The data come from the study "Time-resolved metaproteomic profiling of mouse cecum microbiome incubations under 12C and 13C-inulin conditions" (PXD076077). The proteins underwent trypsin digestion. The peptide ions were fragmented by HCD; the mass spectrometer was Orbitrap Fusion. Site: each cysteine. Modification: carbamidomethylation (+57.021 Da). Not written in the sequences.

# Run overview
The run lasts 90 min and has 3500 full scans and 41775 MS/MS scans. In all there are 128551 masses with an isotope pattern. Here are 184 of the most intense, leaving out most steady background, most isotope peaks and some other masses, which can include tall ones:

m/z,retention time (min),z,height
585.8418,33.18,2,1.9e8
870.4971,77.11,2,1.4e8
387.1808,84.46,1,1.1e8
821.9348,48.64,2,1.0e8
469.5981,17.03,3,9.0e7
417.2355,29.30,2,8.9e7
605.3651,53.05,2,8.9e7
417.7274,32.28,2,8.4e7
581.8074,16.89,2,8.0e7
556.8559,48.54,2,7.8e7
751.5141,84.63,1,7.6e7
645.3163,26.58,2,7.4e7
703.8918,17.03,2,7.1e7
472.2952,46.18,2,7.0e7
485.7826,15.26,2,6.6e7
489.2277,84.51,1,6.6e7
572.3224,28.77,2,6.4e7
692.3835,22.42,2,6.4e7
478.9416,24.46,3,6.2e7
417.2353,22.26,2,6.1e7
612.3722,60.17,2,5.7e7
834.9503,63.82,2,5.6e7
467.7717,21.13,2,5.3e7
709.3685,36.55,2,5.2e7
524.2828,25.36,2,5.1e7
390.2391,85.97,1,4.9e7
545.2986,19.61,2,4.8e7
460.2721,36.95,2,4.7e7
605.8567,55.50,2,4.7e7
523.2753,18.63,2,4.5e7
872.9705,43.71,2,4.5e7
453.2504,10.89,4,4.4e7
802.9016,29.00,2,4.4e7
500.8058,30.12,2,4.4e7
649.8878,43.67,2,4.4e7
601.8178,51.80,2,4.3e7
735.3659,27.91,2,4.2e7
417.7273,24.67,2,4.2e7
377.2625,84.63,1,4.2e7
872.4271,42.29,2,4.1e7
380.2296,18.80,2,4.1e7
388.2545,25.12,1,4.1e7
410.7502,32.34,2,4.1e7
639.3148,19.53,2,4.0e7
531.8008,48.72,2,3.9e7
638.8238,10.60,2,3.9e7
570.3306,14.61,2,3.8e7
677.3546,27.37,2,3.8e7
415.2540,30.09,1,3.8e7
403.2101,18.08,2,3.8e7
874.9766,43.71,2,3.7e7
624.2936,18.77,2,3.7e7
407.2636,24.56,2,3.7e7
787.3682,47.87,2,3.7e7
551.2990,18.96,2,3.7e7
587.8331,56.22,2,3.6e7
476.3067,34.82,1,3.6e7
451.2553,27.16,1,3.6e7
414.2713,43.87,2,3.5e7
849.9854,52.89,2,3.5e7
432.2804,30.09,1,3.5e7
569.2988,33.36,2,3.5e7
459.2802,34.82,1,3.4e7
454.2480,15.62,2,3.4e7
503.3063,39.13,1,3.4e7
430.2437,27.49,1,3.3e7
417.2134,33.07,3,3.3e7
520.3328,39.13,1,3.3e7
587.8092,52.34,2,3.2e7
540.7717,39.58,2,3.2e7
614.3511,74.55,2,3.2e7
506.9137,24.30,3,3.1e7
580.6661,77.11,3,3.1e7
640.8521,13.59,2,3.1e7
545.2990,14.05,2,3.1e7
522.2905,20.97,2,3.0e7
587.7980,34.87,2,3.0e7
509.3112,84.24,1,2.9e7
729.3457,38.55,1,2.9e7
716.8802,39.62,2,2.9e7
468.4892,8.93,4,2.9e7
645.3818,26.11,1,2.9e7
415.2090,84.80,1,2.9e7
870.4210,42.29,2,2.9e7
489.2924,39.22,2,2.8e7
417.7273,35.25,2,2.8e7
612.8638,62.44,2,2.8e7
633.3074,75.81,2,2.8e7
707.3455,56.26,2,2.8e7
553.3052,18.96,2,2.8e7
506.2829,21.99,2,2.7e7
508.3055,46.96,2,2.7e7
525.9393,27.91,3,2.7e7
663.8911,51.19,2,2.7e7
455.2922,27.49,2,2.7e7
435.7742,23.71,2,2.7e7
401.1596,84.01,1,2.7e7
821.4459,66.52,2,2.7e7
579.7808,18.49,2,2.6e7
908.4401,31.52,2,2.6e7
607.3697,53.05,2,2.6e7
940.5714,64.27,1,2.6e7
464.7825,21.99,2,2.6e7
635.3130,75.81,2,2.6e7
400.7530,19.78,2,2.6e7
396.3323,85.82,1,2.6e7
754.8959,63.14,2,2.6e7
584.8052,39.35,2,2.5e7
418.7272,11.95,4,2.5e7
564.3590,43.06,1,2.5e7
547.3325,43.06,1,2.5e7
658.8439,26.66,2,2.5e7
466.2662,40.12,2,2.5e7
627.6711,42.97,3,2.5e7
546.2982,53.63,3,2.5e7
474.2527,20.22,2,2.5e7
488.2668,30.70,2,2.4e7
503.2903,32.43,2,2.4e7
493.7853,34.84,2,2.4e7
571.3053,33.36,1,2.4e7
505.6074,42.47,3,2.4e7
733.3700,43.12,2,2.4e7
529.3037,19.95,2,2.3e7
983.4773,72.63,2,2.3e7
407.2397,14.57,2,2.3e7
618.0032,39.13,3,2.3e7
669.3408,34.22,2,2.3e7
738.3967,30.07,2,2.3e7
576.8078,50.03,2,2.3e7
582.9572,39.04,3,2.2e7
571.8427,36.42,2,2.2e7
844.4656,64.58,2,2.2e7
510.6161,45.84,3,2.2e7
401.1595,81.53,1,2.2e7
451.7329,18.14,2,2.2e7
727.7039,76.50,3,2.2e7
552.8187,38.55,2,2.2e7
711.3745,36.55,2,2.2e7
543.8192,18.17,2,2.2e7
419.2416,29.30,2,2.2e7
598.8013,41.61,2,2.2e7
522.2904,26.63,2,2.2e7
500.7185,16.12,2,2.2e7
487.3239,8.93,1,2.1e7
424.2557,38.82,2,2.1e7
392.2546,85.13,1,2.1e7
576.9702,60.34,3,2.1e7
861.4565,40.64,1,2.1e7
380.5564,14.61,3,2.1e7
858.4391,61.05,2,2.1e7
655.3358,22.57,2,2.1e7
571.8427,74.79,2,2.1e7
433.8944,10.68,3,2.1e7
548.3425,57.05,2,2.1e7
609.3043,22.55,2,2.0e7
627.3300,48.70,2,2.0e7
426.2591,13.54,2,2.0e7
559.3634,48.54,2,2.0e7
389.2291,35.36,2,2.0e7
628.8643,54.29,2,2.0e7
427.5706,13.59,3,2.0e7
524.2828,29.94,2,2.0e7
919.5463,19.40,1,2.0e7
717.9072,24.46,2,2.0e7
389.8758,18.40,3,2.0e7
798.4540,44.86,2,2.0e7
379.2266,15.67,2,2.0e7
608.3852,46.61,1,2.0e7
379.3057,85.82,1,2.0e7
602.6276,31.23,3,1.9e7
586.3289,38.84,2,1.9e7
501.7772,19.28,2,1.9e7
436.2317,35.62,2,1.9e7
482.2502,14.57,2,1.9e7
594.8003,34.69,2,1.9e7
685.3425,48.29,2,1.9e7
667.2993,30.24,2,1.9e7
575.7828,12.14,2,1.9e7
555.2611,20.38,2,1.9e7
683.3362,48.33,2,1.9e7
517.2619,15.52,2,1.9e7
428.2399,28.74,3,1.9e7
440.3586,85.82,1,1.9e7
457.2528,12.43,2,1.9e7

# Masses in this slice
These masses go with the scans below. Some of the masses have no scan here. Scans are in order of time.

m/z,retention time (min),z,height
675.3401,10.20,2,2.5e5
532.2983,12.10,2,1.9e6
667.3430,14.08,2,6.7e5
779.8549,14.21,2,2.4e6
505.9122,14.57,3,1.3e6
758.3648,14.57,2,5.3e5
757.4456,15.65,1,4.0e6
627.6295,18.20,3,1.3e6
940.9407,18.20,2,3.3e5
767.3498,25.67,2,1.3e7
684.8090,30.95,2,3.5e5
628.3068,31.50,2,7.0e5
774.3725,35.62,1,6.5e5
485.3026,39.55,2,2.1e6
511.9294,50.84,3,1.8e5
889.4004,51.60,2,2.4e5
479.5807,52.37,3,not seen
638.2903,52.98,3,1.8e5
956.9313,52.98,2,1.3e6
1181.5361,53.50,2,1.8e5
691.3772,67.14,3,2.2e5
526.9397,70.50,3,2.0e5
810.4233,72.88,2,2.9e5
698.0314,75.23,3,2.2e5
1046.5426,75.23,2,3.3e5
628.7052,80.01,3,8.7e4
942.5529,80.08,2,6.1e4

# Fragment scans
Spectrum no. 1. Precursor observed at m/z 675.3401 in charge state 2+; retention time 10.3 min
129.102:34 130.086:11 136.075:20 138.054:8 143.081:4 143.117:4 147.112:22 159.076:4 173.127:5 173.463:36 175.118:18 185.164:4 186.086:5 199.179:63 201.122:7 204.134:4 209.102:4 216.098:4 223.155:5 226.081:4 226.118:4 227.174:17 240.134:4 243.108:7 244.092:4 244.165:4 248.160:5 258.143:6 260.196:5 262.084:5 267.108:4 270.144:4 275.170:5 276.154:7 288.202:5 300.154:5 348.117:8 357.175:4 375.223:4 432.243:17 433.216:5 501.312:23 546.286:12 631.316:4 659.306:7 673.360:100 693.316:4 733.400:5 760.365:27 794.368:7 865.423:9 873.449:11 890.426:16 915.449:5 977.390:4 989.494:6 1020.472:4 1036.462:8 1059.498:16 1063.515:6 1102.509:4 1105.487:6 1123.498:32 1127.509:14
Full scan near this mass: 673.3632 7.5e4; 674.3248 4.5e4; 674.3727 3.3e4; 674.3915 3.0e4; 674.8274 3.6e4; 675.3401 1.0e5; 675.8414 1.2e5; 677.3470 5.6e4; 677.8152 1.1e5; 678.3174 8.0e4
Likeliest peptide: IISGGQTM[Oxidation]NPSTK
Match confidence: firm
Other possibilities: none close
What each peak is: 147.112 y(1), 248.160 y(2), 432.243 y(4), 546.286 y(5), 693.316 y(6), 794.368 y(7), 1036.462 y(10), 1123.498 y(11), 227.174 b(2), 1102.509 b(11), 129.102 y(1)-H2O, 130.086 y(1)-NH3, 915.449 y(9)-CH4SO, 1059.498 y(11)-CH4SO, 1105.487 y(11)-H2O, 199.179 a(2), 240.134 internal-ISG-H2O, 243.108 internal-GGQ, 258.143 internal-ISG

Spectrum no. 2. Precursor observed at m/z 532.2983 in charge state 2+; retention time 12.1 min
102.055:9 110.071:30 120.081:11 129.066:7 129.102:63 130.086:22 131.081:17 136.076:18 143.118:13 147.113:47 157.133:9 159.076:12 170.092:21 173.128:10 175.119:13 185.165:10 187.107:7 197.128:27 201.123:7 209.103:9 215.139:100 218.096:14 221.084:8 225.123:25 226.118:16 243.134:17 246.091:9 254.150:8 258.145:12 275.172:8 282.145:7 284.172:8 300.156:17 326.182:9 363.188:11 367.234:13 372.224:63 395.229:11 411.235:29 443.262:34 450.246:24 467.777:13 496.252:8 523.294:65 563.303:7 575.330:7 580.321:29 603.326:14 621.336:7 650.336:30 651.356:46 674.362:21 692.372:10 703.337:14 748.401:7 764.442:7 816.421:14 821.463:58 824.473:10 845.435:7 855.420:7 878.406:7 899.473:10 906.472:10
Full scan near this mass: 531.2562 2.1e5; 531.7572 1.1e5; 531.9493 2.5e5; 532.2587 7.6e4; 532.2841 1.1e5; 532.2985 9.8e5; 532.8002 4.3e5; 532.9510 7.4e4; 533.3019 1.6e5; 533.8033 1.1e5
Likeliest peptide: ELGLAHAPQK
Match confidence: firm
Other possibilities: none close
What each peak is: 147.113 y(1), 275.172 y(2), 372.224 y(3), 443.262 y(4), 580.321 y(5), 651.356 y(6), 326.182 y(6)++, 764.442 y(7), 821.463 y(8), 411.235 y(8)++, 467.777 y(9)++, 243.134 b(2), 300.156 b(3), 621.336 b(6), 692.372 b(7), 129.102 y(1)-H2O, 130.086 y(1)-NH3, 258.145 y(2)-NH3, 225.123 b(2)-H2O, 282.145 b(3)-H2O, 395.229 b(4)-H2O, 603.326 b(6)-H2O, 674.362 b(7)-H2O, 899.473 b(9)-H2O, 102.055 a(1), 215.139 a(2), 523.294 parent-H2O++, 209.103 internal-AH, 226.118 internal-PQ, 110.071 Imm-H

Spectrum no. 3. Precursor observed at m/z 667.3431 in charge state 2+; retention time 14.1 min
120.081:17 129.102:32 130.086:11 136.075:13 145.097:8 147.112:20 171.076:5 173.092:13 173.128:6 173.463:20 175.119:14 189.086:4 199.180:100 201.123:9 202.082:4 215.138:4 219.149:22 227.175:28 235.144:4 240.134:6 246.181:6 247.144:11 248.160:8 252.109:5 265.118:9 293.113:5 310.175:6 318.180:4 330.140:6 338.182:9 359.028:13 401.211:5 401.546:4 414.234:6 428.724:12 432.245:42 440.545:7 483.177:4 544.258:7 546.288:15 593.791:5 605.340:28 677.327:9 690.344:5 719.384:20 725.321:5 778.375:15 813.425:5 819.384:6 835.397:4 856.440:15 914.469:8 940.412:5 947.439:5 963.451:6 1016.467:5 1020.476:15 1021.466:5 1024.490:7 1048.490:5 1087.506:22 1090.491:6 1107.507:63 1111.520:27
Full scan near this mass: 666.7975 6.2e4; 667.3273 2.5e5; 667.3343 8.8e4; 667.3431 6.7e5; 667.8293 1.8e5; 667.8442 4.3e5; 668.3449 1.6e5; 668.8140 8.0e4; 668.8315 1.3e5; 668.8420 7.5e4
Against scan 1, the neutral mass is about 15.99 Da lighter. Shared peaks include that scan's b(2), y(1), y(2), y(4) and y(5). Moved by the same mass: scan 1's y(6) to 677.327, y(7) to 778.375, y(10) to 1020.476, y(11) to 1107.507.
Likeliest peptide: IISGGQTMNPSTK
Match confidence: firm
Other possibilities: none close
What each peak is: 147.112 y(1), 248.160 y(2), 432.245 y(4), 546.288 y(5), 677.327 y(6), 778.375 y(7), 963.451 y(9), 1020.476 y(10), 1107.507 y(11), 227.175 b(2), 129.102 y(1)-H2O, 130.086 y(1)-NH3, 414.234 y(4)-H2O, 1090.491 y(11)-NH3, 199.180 a(2), 171.076 internal-ST-H2O, 173.128 internal-IS-CO, 189.086 internal-ST, 201.123 internal-IS, 202.082 internal-SGG, 330.140 internal-SGGQ

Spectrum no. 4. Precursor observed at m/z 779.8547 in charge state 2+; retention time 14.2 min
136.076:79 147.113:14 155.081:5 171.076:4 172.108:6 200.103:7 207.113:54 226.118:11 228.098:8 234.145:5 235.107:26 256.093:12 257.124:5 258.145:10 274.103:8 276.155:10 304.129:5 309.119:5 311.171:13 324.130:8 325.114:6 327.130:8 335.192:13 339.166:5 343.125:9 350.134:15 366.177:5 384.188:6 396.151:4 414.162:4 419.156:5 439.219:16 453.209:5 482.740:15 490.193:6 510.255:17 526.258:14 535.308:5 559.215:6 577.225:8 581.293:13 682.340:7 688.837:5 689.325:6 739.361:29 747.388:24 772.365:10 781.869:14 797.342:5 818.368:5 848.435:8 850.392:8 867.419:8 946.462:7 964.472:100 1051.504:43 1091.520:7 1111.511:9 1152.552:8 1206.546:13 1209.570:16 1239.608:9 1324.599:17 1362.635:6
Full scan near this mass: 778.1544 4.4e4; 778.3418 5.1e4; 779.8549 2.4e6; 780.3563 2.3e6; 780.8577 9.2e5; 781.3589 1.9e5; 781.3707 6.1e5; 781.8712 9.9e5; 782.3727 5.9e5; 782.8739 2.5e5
Likeliest peptide: YADGTSPQGTAAYEK
Match confidence: firm
Other possibilities: none close
What each peak is: 147.113 y(1), 276.155 y(2), 439.219 y(3), 510.255 y(4), 581.293 y(5), 682.340 y(6), 739.361 y(7), 867.419 y(8), 964.472 y(9), 482.740 y(9)++, 1051.504 y(10), 526.258 y(10)++, 1152.552 y(11), 1209.570 y(12), 1324.599 y(13), 235.107 b(2), 350.134 b(3), 258.145 y(2)-H2O, 850.392 y(8)-NH3, 946.462 y(9)-H2O, 490.193 b(5)-H2O, 577.225 b(6)-H2O, 207.113 a(2), 226.118 internal-PQ, 256.093 internal-DGT-H2O, 274.103 internal-DGT, 384.188 internal-PQGT, 136.076 Imm-Y

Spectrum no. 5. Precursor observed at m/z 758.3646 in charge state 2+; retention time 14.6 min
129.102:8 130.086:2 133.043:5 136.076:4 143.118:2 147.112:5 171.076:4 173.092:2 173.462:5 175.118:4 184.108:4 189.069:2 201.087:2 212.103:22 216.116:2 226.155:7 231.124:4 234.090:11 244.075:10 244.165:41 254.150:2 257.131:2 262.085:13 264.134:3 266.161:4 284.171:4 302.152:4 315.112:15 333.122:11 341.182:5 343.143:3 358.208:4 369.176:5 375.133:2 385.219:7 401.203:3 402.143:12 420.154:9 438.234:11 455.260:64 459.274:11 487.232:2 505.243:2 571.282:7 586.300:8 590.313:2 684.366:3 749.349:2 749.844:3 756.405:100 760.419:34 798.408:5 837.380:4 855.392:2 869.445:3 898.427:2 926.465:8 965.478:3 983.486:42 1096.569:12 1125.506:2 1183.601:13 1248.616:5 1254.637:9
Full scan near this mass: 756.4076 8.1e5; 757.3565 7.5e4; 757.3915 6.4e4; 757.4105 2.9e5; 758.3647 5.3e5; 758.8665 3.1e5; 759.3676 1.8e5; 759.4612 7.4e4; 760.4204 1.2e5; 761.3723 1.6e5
Likeliest peptide: CTASLGGANLGETHK
Match confidence: firm
Other possibilities: none close
What each peak is: 147.112 y(1), 284.171 y(2), 385.219 y(3), 571.282 y(5), 684.366 y(6), 798.408 y(7), 869.445 y(8), 926.465 y(9), 983.486 y(10), 1096.569 y(11), 1183.601 y(12), 1254.637 y(13), 262.085 b(2), 333.122 b(3), 420.154 b(4), 129.102 y(1)-H2O, 130.086 y(1)-NH3, 266.161 y(2)-H2O, 965.478 y(10)-H2O, 244.075 b(2)-H2O, 315.112 b(3)-H2O, 402.143 b(4)-H2O, 133.043 a(1), 234.090 a(2), 749.844 parent-NH3++, 401.203 internal-LGET

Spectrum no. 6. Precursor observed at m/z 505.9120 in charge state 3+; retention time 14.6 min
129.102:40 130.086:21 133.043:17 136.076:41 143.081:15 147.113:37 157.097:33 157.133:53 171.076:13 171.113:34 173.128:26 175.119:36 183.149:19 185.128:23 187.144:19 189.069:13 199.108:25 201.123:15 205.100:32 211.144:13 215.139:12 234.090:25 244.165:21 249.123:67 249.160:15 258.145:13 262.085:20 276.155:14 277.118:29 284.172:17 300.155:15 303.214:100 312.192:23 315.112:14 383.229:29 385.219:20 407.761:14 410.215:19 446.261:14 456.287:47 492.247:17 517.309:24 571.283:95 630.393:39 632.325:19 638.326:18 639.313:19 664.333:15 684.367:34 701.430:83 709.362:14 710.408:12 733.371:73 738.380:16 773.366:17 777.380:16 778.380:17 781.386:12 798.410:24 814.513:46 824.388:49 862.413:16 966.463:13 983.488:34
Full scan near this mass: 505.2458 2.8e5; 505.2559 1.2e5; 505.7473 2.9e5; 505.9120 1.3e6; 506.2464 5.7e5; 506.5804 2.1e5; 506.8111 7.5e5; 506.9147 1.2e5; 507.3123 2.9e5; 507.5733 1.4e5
The same neutral mass as scan 5, at another charge and at about the same time. Recurring here: scan 5's b(2), y(1), y(2), y(3), y(5), y(6), y(7) and y(10).
Likeliest peptide: CTASLGGANLGETHK
Match confidence: firm
Other possibilities: none close
What each peak is: 147.113 y(1), 284.172 y(2), 385.219 y(3), 571.283 y(5), 684.367 y(6), 798.410 y(7), 983.488 y(10), 492.247 y(10)++, 262.085 b(2), 129.102 y(1)-H2O, 130.086 y(1)-NH3, 249.123 y(4)-NH3++, 781.386 y(7)-NH3, 966.463 y(10)-NH3, 315.112 b(3)-H2O, 133.043 a(1), 234.090 a(2), 258.145 internal-SLG, 300.155 internal-LGE
Probable co-eluting peptide: TPIAIVDKR/2 at m/z 506.81, with 175.119 y(1), 199.108 b(2), 303.214 y(2), 312.192 b(3), 383.229 b(4), 517.309 y(4), 630.393 y(5), 701.430 y(6), 710.408 b(7), 814.513 y(7)

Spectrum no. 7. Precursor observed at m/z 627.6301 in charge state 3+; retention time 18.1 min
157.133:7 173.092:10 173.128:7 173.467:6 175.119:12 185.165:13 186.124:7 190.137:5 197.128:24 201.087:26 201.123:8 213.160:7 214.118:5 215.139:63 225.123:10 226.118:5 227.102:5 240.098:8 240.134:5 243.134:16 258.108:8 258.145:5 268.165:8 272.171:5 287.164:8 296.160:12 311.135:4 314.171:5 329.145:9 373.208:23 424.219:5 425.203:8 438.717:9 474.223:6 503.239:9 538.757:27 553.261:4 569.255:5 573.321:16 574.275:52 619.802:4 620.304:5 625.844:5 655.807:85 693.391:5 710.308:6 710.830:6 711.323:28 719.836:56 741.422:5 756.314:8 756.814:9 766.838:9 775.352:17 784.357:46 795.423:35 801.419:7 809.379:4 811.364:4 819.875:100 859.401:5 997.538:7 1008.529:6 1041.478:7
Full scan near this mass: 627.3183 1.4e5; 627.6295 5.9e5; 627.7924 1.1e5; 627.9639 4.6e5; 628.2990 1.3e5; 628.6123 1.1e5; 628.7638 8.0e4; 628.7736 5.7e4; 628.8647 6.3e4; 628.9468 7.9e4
Likeliest peptide: ELAEQYAAETSDQNRR
Match confidence: firm
Other possibilities: none close
What each peak is: 175.119 y(1), 573.321 y(4), 287.164 y(4)++, 438.717 y(7)++, 503.239 y(8)++, 538.757 y(9)++, 574.275 y(10)++, 655.807 y(11)++, 719.836 y(12)++, 784.357 y(13)++, 819.875 y(14)++, 243.134 b(2), 314.171 b(3), 859.401 y(7)-NH3, 710.830 y(12)-H2O++, 711.323 y(12)-NH3++, 775.352 y(13)-H2O++, 811.364 y(14)-NH3++, 225.123 b(2)-H2O, 296.160 b(3)-H2O, 425.203 b(4)-H2O, 553.261 b(5)-H2O, 215.139 a(2), 173.092 internal-AE-CO, 201.087 internal-AE, 240.098 internal-EQ-H2O, 258.108 internal-EQ, 311.135 internal-AEQ-H2O, 329.145 internal-AEQ

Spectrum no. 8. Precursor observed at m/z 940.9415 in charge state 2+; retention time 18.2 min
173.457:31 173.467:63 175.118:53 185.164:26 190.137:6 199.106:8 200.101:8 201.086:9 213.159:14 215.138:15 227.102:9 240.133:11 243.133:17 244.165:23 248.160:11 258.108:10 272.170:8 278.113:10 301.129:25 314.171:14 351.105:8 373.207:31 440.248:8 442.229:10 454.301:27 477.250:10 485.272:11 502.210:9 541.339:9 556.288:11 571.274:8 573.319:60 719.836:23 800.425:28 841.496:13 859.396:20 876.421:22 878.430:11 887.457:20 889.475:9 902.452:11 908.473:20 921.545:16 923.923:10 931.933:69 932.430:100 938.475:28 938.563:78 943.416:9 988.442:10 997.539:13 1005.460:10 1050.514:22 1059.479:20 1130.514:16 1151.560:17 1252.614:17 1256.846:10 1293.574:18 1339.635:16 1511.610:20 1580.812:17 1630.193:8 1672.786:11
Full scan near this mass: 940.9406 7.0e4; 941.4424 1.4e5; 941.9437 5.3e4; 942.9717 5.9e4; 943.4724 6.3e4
Same neutral mass as scan 7, at another charge and at about the same time. Recurring here: that scan's b(2), b(3), y(1), y(4) and y(12)++.
Likeliest peptide: ELAEQYAAETSDQNRR
Match confidence: firm
Other possibilities: none close
What each peak is: 175.118 y(1), 573.319 y(4), 719.836 y(12)++, 243.133 b(2), 314.171 b(3), 571.274 b(5), 876.421 b(8), 1005.460 b(9), 556.288 y(4)-NH3, 1059.479 y(9)-NH3, 1130.514 y(10)-NH3, 1293.574 y(11)-NH3, 859.396 b(8)-NH3, 215.138 a(2), 931.933 parent-H2O++, 932.430 parent-NH3++, 442.229 internal-LAEQ

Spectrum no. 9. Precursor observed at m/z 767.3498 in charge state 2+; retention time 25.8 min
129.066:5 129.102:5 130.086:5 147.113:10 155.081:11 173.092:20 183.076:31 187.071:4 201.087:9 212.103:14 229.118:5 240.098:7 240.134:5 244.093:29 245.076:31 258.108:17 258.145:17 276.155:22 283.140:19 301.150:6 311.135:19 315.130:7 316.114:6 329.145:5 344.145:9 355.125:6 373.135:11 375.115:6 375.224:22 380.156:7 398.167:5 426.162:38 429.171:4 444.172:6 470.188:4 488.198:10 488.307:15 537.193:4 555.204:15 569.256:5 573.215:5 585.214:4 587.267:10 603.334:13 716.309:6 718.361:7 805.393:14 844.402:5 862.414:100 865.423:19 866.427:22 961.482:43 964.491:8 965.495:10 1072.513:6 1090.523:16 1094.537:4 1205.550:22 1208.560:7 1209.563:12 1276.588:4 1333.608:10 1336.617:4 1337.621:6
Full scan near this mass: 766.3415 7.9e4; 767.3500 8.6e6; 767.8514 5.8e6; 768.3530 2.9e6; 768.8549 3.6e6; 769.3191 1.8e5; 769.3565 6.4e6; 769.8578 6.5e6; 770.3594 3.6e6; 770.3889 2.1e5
Likeliest peptide: EAGADEVGSDDLVEK
Match confidence: firm
Other possibilities: none close
What each peak is: 147.113 y(1), 276.155 y(2), 375.224 y(3), 488.307 y(4), 603.334 y(5), 718.361 y(6), 805.393 y(7), 862.414 y(8), 961.482 y(9), 1090.523 y(10), 1205.550 y(11), 1276.588 y(12), 1333.608 y(13), 201.087 b(2), 258.108 b(3), 329.145 b(4), 444.172 b(5), 573.215 b(6), 129.102 y(1)-H2O, 130.086 y(1)-NH3, 258.145 y(2)-H2O, 844.402 y(8)-H2O, 1072.513 y(10)-H2O, 183.076 b(2)-H2O, 240.098 b(3)-H2O, 311.135 b(4)-H2O, 426.162 b(5)-H2O, 555.204 b(6)-H2O, 173.092 a(2), 301.150 a(4), 129.066 internal-AG, 187.071 internal-AD, 229.118 internal-EV, 244.093 internal-GAD, 245.076 internal-DE, 315.130 internal-AGAD, 316.114 internal-ADE, 344.145 internal-DEV, 373.135 internal-GADE, 375.115 internal-GSDD

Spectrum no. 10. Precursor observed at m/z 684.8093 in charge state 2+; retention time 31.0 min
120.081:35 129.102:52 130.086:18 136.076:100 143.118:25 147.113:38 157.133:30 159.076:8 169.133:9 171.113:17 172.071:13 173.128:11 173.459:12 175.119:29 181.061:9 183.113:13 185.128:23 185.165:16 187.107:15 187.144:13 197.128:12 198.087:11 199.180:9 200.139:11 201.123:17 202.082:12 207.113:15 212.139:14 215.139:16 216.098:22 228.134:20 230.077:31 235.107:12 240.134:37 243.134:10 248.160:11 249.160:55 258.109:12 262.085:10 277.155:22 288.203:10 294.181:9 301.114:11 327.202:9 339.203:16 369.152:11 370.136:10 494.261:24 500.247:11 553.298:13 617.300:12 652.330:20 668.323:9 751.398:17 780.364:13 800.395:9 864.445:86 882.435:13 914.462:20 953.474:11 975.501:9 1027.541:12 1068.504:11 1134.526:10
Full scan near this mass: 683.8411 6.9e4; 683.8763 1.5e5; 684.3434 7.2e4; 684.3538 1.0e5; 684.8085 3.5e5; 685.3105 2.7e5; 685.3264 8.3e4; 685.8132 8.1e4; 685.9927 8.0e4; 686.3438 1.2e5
Likeliest peptide: NDADAMVFQTEK
Match confidence: firm
Other possibilities: none close
What each peak is: 147.113 y(1), 652.330 y(5), 751.398 y(6), 882.435 y(7), 953.474 y(8), 1068.504 y(9), 230.077 b(2), 301.114 b(3), 129.102 y(1)-H2O, 130.086 y(1)-NH3, 202.082 a(2), 258.109 internal-ADA, 120.081 Imm-F

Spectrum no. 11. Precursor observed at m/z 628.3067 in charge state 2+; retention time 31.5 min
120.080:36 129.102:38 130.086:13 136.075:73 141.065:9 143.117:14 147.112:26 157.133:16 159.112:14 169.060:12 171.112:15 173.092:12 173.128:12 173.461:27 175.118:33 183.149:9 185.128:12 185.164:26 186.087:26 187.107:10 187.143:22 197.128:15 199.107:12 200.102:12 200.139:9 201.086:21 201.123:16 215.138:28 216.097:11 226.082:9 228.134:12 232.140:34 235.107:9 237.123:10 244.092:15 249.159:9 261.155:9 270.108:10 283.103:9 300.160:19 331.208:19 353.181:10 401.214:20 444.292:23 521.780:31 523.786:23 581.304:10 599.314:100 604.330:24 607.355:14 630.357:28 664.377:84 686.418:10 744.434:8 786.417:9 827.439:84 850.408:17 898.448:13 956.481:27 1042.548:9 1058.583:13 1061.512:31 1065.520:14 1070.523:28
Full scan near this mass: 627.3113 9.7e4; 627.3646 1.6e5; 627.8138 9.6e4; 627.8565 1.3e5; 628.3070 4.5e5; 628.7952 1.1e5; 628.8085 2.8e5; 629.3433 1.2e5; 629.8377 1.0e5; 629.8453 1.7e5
Likeliest peptide: ANNEYGYLVGR
Match confidence: firm
Other possibilities: none close
What each peak is: 175.118 y(1), 232.140 y(2), 331.208 y(3), 444.292 y(4), 607.355 y(5), 664.377 y(6), 827.439 y(7), 956.481 y(8), 1070.523 y(9), 186.087 b(2), 169.060 b(2)-NH3, 283.103 b(3)-NH3, 136.075 Imm-Y

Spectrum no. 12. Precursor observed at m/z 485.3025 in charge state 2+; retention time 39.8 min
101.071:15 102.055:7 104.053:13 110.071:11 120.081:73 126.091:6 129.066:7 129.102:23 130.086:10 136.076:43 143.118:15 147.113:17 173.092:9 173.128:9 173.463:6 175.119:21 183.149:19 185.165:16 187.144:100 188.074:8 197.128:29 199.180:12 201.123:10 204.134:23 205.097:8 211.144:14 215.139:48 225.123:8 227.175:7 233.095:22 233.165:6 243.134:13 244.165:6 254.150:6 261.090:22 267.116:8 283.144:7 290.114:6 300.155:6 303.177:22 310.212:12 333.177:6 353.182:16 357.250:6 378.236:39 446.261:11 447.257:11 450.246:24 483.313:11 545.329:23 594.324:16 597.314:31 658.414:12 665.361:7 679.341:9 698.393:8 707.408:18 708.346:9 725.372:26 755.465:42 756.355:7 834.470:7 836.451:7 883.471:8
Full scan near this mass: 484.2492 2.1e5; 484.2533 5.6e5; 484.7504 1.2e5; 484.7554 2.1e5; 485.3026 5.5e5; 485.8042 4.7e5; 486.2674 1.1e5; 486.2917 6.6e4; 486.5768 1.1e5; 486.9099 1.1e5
Likeliest peptide: TIPLVLEGK
Match confidence: firm
Other possibilities: none close
What each peak is: 147.113 y(1), 204.134 y(2), 333.177 y(3), 446.261 y(4), 545.329 y(5), 658.414 y(6), 755.465 y(7), 378.236 y(7)++, 215.139 b(2), 129.102 y(1)-H2O, 130.086 y(1)-NH3, 197.128 b(2)-H2O, 187.144 a(2), 300.155 internal-LEG, 310.212 internal-PLV, 102.055 Imm-E
Probable co-eluting peptide: MELFGSVGK/2 at m/z 484.25, with 261.090 b(2), 447.257 y(5), 594.324 y(6), 707.408 y(7), 836.451 y(8)

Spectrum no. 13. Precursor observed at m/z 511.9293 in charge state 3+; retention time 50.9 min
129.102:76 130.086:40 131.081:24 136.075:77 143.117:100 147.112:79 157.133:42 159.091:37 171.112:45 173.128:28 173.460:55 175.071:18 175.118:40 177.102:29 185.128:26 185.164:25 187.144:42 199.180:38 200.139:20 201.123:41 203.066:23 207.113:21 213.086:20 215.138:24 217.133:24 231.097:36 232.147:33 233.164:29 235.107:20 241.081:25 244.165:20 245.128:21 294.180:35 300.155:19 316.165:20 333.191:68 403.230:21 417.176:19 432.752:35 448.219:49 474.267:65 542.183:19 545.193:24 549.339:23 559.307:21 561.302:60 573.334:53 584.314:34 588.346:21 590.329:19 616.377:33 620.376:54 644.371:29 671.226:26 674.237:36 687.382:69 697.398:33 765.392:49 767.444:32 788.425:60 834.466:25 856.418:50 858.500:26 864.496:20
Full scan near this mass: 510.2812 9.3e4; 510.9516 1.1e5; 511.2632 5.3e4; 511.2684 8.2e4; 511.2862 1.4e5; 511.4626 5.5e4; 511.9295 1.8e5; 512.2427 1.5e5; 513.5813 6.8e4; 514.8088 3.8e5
Likeliest peptide: SDVTETIGSAVANAAK
Match confidence: good
Other possibilities: none close
What each peak is: 147.112 y(1), 403.230 y(4), 474.267 y(5), 573.334 y(6), 644.371 y(7), 788.425 y(9), 203.066 b(2), 129.102 y(1)-H2O, 130.086 y(1)-NH3, 200.139 y(2)-H2O, 201.123 y(2)-NH3, 175.071 a(2)

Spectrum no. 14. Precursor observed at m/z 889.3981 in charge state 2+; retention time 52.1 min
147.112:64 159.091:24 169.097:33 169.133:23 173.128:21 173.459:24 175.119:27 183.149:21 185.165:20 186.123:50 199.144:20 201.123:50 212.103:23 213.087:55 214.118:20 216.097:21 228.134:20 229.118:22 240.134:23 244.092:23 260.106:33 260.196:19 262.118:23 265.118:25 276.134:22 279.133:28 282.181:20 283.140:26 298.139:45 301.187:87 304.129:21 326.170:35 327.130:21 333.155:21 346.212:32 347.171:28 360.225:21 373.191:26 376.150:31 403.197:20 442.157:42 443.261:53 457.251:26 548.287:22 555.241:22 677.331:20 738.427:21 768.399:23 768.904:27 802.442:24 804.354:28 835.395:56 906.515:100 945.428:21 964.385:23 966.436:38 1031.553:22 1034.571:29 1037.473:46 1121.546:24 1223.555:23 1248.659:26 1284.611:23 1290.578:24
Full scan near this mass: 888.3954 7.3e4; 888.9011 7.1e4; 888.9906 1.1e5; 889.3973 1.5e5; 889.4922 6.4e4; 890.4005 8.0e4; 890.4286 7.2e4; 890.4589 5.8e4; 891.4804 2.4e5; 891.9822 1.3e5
Likeliest peptide: LPDNDWAMSAEGMNVK
Match confidence: firm
Other possibilities: none close
What each peak is: 147.112 y(1), 360.225 y(3), 548.287 y(5), 677.331 y(6), 835.395 y(8), 966.436 y(9), 1037.473 y(10), 1223.555 y(11), 326.170 b(3), 555.241 b(5), 183.149 a(2), 327.130 internal-PDN, 442.157 internal-PDND, 159.091 Imm-W

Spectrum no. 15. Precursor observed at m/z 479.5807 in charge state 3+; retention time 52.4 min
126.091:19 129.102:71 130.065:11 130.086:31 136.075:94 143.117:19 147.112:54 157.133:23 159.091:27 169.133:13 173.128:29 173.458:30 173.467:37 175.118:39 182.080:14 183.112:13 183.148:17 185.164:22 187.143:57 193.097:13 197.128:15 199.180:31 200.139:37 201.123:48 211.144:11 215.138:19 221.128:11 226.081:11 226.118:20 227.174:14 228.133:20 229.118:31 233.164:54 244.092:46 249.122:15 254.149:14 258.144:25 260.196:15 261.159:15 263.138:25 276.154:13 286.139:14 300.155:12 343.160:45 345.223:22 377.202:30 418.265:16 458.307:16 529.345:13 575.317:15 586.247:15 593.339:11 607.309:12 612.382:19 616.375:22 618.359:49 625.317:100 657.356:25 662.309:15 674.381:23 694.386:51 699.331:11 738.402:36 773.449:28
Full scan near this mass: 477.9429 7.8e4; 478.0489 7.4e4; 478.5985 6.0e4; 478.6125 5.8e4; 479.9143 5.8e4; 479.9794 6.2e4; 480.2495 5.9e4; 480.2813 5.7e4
Likeliest peptide: NEVDQLIFTTEK
Match confidence: firm
Other possibilities: none close
What each peak is: 147.112 y(1), 276.154 y(2), 377.202 y(3), 625.317 y(5), 738.402 y(6), 244.092 b(2), 343.160 b(3), 586.247 b(5), 699.331 b(6), 129.102 y(1)-H2O, 130.086 y(1)-NH3, 258.144 y(2)-H2O, 607.309 y(5)-H2O, 226.081 b(2)-H2O

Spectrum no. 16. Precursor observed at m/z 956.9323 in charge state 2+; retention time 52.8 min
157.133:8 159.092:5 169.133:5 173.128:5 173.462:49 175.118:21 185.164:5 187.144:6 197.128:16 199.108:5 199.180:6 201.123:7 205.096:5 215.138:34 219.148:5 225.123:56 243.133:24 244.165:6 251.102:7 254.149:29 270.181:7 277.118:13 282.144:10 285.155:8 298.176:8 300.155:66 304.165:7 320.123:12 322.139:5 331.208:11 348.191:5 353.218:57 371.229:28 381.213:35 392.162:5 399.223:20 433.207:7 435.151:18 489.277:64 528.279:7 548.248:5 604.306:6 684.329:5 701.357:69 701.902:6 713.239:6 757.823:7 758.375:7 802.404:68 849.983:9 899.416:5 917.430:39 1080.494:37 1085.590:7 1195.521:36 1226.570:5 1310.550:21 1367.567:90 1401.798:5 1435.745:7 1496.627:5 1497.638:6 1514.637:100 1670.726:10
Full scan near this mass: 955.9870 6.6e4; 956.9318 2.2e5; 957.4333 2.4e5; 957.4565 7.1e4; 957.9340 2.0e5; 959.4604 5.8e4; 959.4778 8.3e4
Likeliest peptide: ELGVFGDDYDTPDGTGVR
Match confidence: firm
Other possibilities: none close
What each peak is: 175.118 y(1), 331.208 y(3), 489.277 y(5), 604.306 y(6), 701.357 y(7), 802.404 y(8), 917.430 y(9), 1080.494 y(10), 1195.521 y(11), 1310.550 y(12), 1367.567 y(13), 1514.637 y(14), 757.823 y(14)++, 1670.726 y(16), 243.133 b(2), 300.155 b(3), 399.223 b(4), 684.329 y(7)-NH3, 899.416 y(9)-H2O, 1496.627 y(14)-H2O, 225.123 b(2)-H2O, 282.144 b(3)-H2O, 381.213 b(4)-H2O, 528.279 b(5)-H2O, 215.138 a(2), 371.229 a(4), 199.108 internal-TP, 205.096 internal-FG, 270.181 internal-LGV, 304.165 internal-GVF, 320.123 internal-FGD, 435.151 internal-FGDD, 1497.638 y(14)-H2O isotope

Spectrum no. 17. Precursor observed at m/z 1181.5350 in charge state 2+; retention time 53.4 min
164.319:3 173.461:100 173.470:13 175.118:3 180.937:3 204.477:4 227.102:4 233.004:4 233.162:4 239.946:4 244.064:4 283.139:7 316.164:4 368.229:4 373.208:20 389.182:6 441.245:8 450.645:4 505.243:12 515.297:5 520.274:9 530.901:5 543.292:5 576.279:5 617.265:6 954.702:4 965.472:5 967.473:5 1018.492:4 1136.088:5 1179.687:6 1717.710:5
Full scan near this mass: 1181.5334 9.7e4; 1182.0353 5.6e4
Likeliest peptide: FPANITNCSNNYGPYQFPEK at M+1
Match confidence: good
Other possibilities: none close
What each peak is: 373.208 y(3), 520.274 y(4), 965.472 y(8), 1717.710 y(14), 316.164 b(3), 543.292 b(5), 515.297 a(5)

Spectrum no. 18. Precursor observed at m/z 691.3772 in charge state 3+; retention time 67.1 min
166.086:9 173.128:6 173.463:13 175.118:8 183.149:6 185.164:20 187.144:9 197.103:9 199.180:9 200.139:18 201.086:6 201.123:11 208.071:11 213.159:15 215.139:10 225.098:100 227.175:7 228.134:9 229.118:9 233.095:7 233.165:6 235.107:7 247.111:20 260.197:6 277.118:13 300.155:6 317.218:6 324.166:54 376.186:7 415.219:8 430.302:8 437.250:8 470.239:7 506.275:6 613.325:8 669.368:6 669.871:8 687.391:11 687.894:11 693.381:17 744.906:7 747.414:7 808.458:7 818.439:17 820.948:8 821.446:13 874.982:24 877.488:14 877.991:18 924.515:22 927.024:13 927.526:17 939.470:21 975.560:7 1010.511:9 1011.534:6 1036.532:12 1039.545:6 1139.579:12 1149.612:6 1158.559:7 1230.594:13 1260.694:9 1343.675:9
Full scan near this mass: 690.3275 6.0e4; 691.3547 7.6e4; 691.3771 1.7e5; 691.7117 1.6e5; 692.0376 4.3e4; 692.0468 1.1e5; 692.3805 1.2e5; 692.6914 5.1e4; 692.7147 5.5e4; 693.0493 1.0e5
Likeliest peptide: SHVLFDLGEVYRPELGLK
Match confidence: firm
Other possibilities: none close
What each peak is: 260.197 y(2), 317.218 y(3), 430.302 y(4), 975.560 y(8), 1260.694 y(11), 687.391 y(12)++, 744.906 y(13)++, 818.439 y(14)++, 874.982 y(15)++, 924.515 y(16)++, 225.098 b(2), 324.166 b(3), 437.250 b(4), 197.103 a(2), 300.155 internal-LGE, 376.186 internal-LFD, 687.894 y(12)++ isotope

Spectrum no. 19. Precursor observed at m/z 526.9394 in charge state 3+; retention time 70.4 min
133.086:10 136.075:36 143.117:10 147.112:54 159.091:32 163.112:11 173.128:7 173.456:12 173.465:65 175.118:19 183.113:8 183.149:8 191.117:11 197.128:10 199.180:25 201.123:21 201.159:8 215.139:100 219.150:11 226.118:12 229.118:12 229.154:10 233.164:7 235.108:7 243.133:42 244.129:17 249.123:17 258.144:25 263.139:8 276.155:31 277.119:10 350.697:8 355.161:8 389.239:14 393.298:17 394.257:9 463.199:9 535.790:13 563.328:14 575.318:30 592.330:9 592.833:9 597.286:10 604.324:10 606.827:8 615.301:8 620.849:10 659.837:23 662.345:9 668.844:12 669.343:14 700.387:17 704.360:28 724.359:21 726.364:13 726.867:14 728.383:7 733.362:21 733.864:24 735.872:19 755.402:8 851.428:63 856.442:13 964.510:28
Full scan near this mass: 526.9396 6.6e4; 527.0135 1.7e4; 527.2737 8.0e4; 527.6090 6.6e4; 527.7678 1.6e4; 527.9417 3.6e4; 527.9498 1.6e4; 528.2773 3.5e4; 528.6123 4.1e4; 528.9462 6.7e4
Likeliest peptide: LEEDKIFEWLEK
Match confidence: firm
Other possibilities: none close
What each peak is: 147.112 y(1), 276.155 y(2), 389.239 y(3), 575.318 y(4), 704.360 y(5), 851.428 y(6), 964.510 y(7), 604.324 y(9)++, 668.844 y(10)++, 733.362 y(11)++, 243.133 b(2), 615.301 b(5), 728.383 b(6), 258.144 y(2)-H2O, 659.837 y(10)-H2O++, 724.359 y(11)-H2O++, 597.286 b(5)-H2O, 215.139 a(2), 700.387 a(6), 244.129 internal-DK, 249.123 internal-FE-CO, 277.119 internal-FE, 463.199 internal-FEW, 159.091 Imm-W, 669.343 y(10)++ isotope, 733.864 y(11)++ isotope

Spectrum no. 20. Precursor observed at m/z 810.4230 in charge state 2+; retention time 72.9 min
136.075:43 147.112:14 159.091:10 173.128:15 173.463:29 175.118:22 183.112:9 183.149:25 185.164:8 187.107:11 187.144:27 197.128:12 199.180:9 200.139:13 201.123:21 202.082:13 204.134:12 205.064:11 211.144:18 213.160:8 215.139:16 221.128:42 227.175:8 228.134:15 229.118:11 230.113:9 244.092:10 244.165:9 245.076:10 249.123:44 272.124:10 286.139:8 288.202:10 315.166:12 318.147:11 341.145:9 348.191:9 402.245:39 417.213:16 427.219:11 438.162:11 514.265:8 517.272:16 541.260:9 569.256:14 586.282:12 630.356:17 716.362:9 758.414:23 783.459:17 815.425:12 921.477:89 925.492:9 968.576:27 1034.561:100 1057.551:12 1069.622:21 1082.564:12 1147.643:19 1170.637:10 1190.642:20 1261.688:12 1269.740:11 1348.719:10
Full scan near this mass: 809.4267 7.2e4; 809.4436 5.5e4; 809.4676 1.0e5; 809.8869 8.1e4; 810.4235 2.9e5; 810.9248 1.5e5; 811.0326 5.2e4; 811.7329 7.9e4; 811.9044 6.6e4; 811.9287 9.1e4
Likeliest peptide: GDVSNIIYQIDGGLR
Match confidence: firm
Other possibilities: none close
What each peak is: 175.118 y(1), 288.202 y(2), 402.245 y(4), 517.272 y(5), 630.356 y(6), 758.414 y(7), 921.477 y(8), 1034.561 y(9), 1147.643 y(10), 1261.688 y(11), 1348.719 y(12), 272.124 b(3), 586.282 b(6), 341.145 b(4)-H2O, 569.256 b(6)-NH3, 228.134 internal-GGL, 286.139 internal-IDG, 315.166 internal-SNI, 136.075 Imm-Y

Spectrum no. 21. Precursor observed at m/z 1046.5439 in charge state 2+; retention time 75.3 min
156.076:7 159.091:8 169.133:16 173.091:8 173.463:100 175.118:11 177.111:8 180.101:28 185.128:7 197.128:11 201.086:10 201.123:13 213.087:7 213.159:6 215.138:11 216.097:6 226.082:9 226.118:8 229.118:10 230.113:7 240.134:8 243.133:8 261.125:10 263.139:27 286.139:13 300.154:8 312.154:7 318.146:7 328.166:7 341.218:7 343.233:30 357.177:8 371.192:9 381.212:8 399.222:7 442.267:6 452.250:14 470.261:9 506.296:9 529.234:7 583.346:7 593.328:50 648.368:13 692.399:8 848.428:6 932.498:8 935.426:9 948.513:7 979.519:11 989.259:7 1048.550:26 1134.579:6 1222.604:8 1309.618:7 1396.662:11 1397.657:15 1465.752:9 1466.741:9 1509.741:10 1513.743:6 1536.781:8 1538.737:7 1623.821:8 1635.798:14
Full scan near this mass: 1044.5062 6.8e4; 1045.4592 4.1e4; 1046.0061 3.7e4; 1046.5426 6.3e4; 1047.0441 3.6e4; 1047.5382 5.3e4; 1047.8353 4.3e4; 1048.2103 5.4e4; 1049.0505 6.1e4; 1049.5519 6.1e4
Likeliest peptide: EGVLALLSDSTNAEVPTFTK
Match confidence: good
Other possibilities: none close
What each peak is: 593.328 y(5), 692.399 y(6), 1309.618 y(12), 1396.662 y(13), 1509.741 y(14), 286.139 b(3), 399.222 b(4), 470.261 b(5), 583.346 b(6), 381.212 b(4)-H2O, 452.250 b(5)-H2O, 442.267 a(5), 1397.657 y(13) isotope

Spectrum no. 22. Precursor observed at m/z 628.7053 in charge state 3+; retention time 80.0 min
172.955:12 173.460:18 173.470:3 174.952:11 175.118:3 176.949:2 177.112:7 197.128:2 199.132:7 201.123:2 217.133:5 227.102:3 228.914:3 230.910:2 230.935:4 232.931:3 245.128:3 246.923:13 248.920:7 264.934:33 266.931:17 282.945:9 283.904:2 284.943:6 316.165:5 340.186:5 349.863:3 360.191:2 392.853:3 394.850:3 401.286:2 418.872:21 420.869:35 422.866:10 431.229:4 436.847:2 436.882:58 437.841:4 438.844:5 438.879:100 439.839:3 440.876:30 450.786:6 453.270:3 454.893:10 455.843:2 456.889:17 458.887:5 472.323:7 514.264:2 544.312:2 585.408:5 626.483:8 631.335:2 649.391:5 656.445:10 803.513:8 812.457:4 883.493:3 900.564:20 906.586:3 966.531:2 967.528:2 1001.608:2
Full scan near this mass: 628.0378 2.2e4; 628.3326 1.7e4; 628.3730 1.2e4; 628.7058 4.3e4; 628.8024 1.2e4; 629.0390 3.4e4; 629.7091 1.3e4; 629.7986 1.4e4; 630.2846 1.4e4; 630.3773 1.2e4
Likeliest peptide: IPEIPVYATPFALALIR
Match confidence: good
Other possibilities: none close
What each peak is: 175.118 y(1), 401.286 y(3), 472.323 y(4), 585.408 y(5), 656.445 y(6), 803.513 y(7), 900.564 y(8), 450.786 y(8)++, 1001.608 y(9), 340.186 b(3), 453.270 b(4), 649.391 b(6), 812.457 b(7), 883.493 b(8), 966.531 b(9)-H2O, 967.528 b(9)-H2O isotope

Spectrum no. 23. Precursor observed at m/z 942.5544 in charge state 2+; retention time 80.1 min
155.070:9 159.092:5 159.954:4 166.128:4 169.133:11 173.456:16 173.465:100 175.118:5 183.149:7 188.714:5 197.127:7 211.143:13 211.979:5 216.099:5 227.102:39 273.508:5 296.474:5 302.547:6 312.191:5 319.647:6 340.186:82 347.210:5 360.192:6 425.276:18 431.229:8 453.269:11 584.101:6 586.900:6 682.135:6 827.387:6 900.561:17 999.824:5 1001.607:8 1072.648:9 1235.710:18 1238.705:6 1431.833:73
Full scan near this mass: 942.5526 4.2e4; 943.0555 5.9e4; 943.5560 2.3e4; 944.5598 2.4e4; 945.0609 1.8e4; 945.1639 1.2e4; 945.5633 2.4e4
Same neutral mass as scan 22, in a different charge state and at about the same time. Recurring here: scan 22's b(3), b(4), y(1), y(8) and y(9).
Likeliest peptide: IPEIPVYATPFALALIR
Match confidence: firm
Other possibilities: none close
What each peak is: 175.118 y(1), 900.561 y(8), 1001.607 y(9), 1072.648 y(10), 1235.710 y(11), 1431.833 y(13), 211.143 b(2), 340.186 b(3), 453.269 b(4), 183.149 a(2), 312.191 a(3), 425.276 a(4), 169.133 internal-PV-CO, 197.127 internal-PV, 227.102 internal-PE, 360.192 internal-PVY, 431.229 internal-PVYA

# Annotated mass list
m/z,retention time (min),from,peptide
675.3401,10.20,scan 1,IISGGQTM[Oxidation]NPSTK
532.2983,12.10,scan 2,ELGLAHAPQK
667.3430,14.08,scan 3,IISGGQTMNPSTK
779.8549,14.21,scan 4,YADGTSPQGTAAYEK
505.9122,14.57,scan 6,CTASLGGANLGETHK
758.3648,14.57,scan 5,CTASLGGANLGETHK
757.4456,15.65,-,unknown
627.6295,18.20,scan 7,ELAEQYAAETSDQNRR
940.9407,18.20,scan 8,ELAEQYAAETSDQNRR
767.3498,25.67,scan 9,EAGADEVGSDDLVEK
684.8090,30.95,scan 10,NDADAMVFQTEK
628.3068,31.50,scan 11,ANNEYGYLVGR
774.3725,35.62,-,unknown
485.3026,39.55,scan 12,TIPLVLEGK
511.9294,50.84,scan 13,SDVTETIGSAVANAAK
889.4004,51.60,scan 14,LPDNDWAMSAEGMNVK
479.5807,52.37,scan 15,NEVDQLIFTTEK
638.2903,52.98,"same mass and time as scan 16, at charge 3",ELGVFGDDYDTPDGTGVR
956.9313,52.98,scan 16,ELGVFGDDYDTPDGTGVR
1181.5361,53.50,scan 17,FPANITNCSNNYGPYQFPEK at M+1
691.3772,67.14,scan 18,SHVLFDLGEVYRPELGLK
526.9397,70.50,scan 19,LEEDKIFEWLEK
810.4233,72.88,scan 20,GDVSNIIYQIDGGLR
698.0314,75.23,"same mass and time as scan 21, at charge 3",EGVLALLSDSTNAEVPTFTK
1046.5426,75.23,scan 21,EGVLALLSDSTNAEVPTFTK
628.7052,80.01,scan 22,IPEIPVYATPFALALIR
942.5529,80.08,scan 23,IPEIPVYATPFALALIR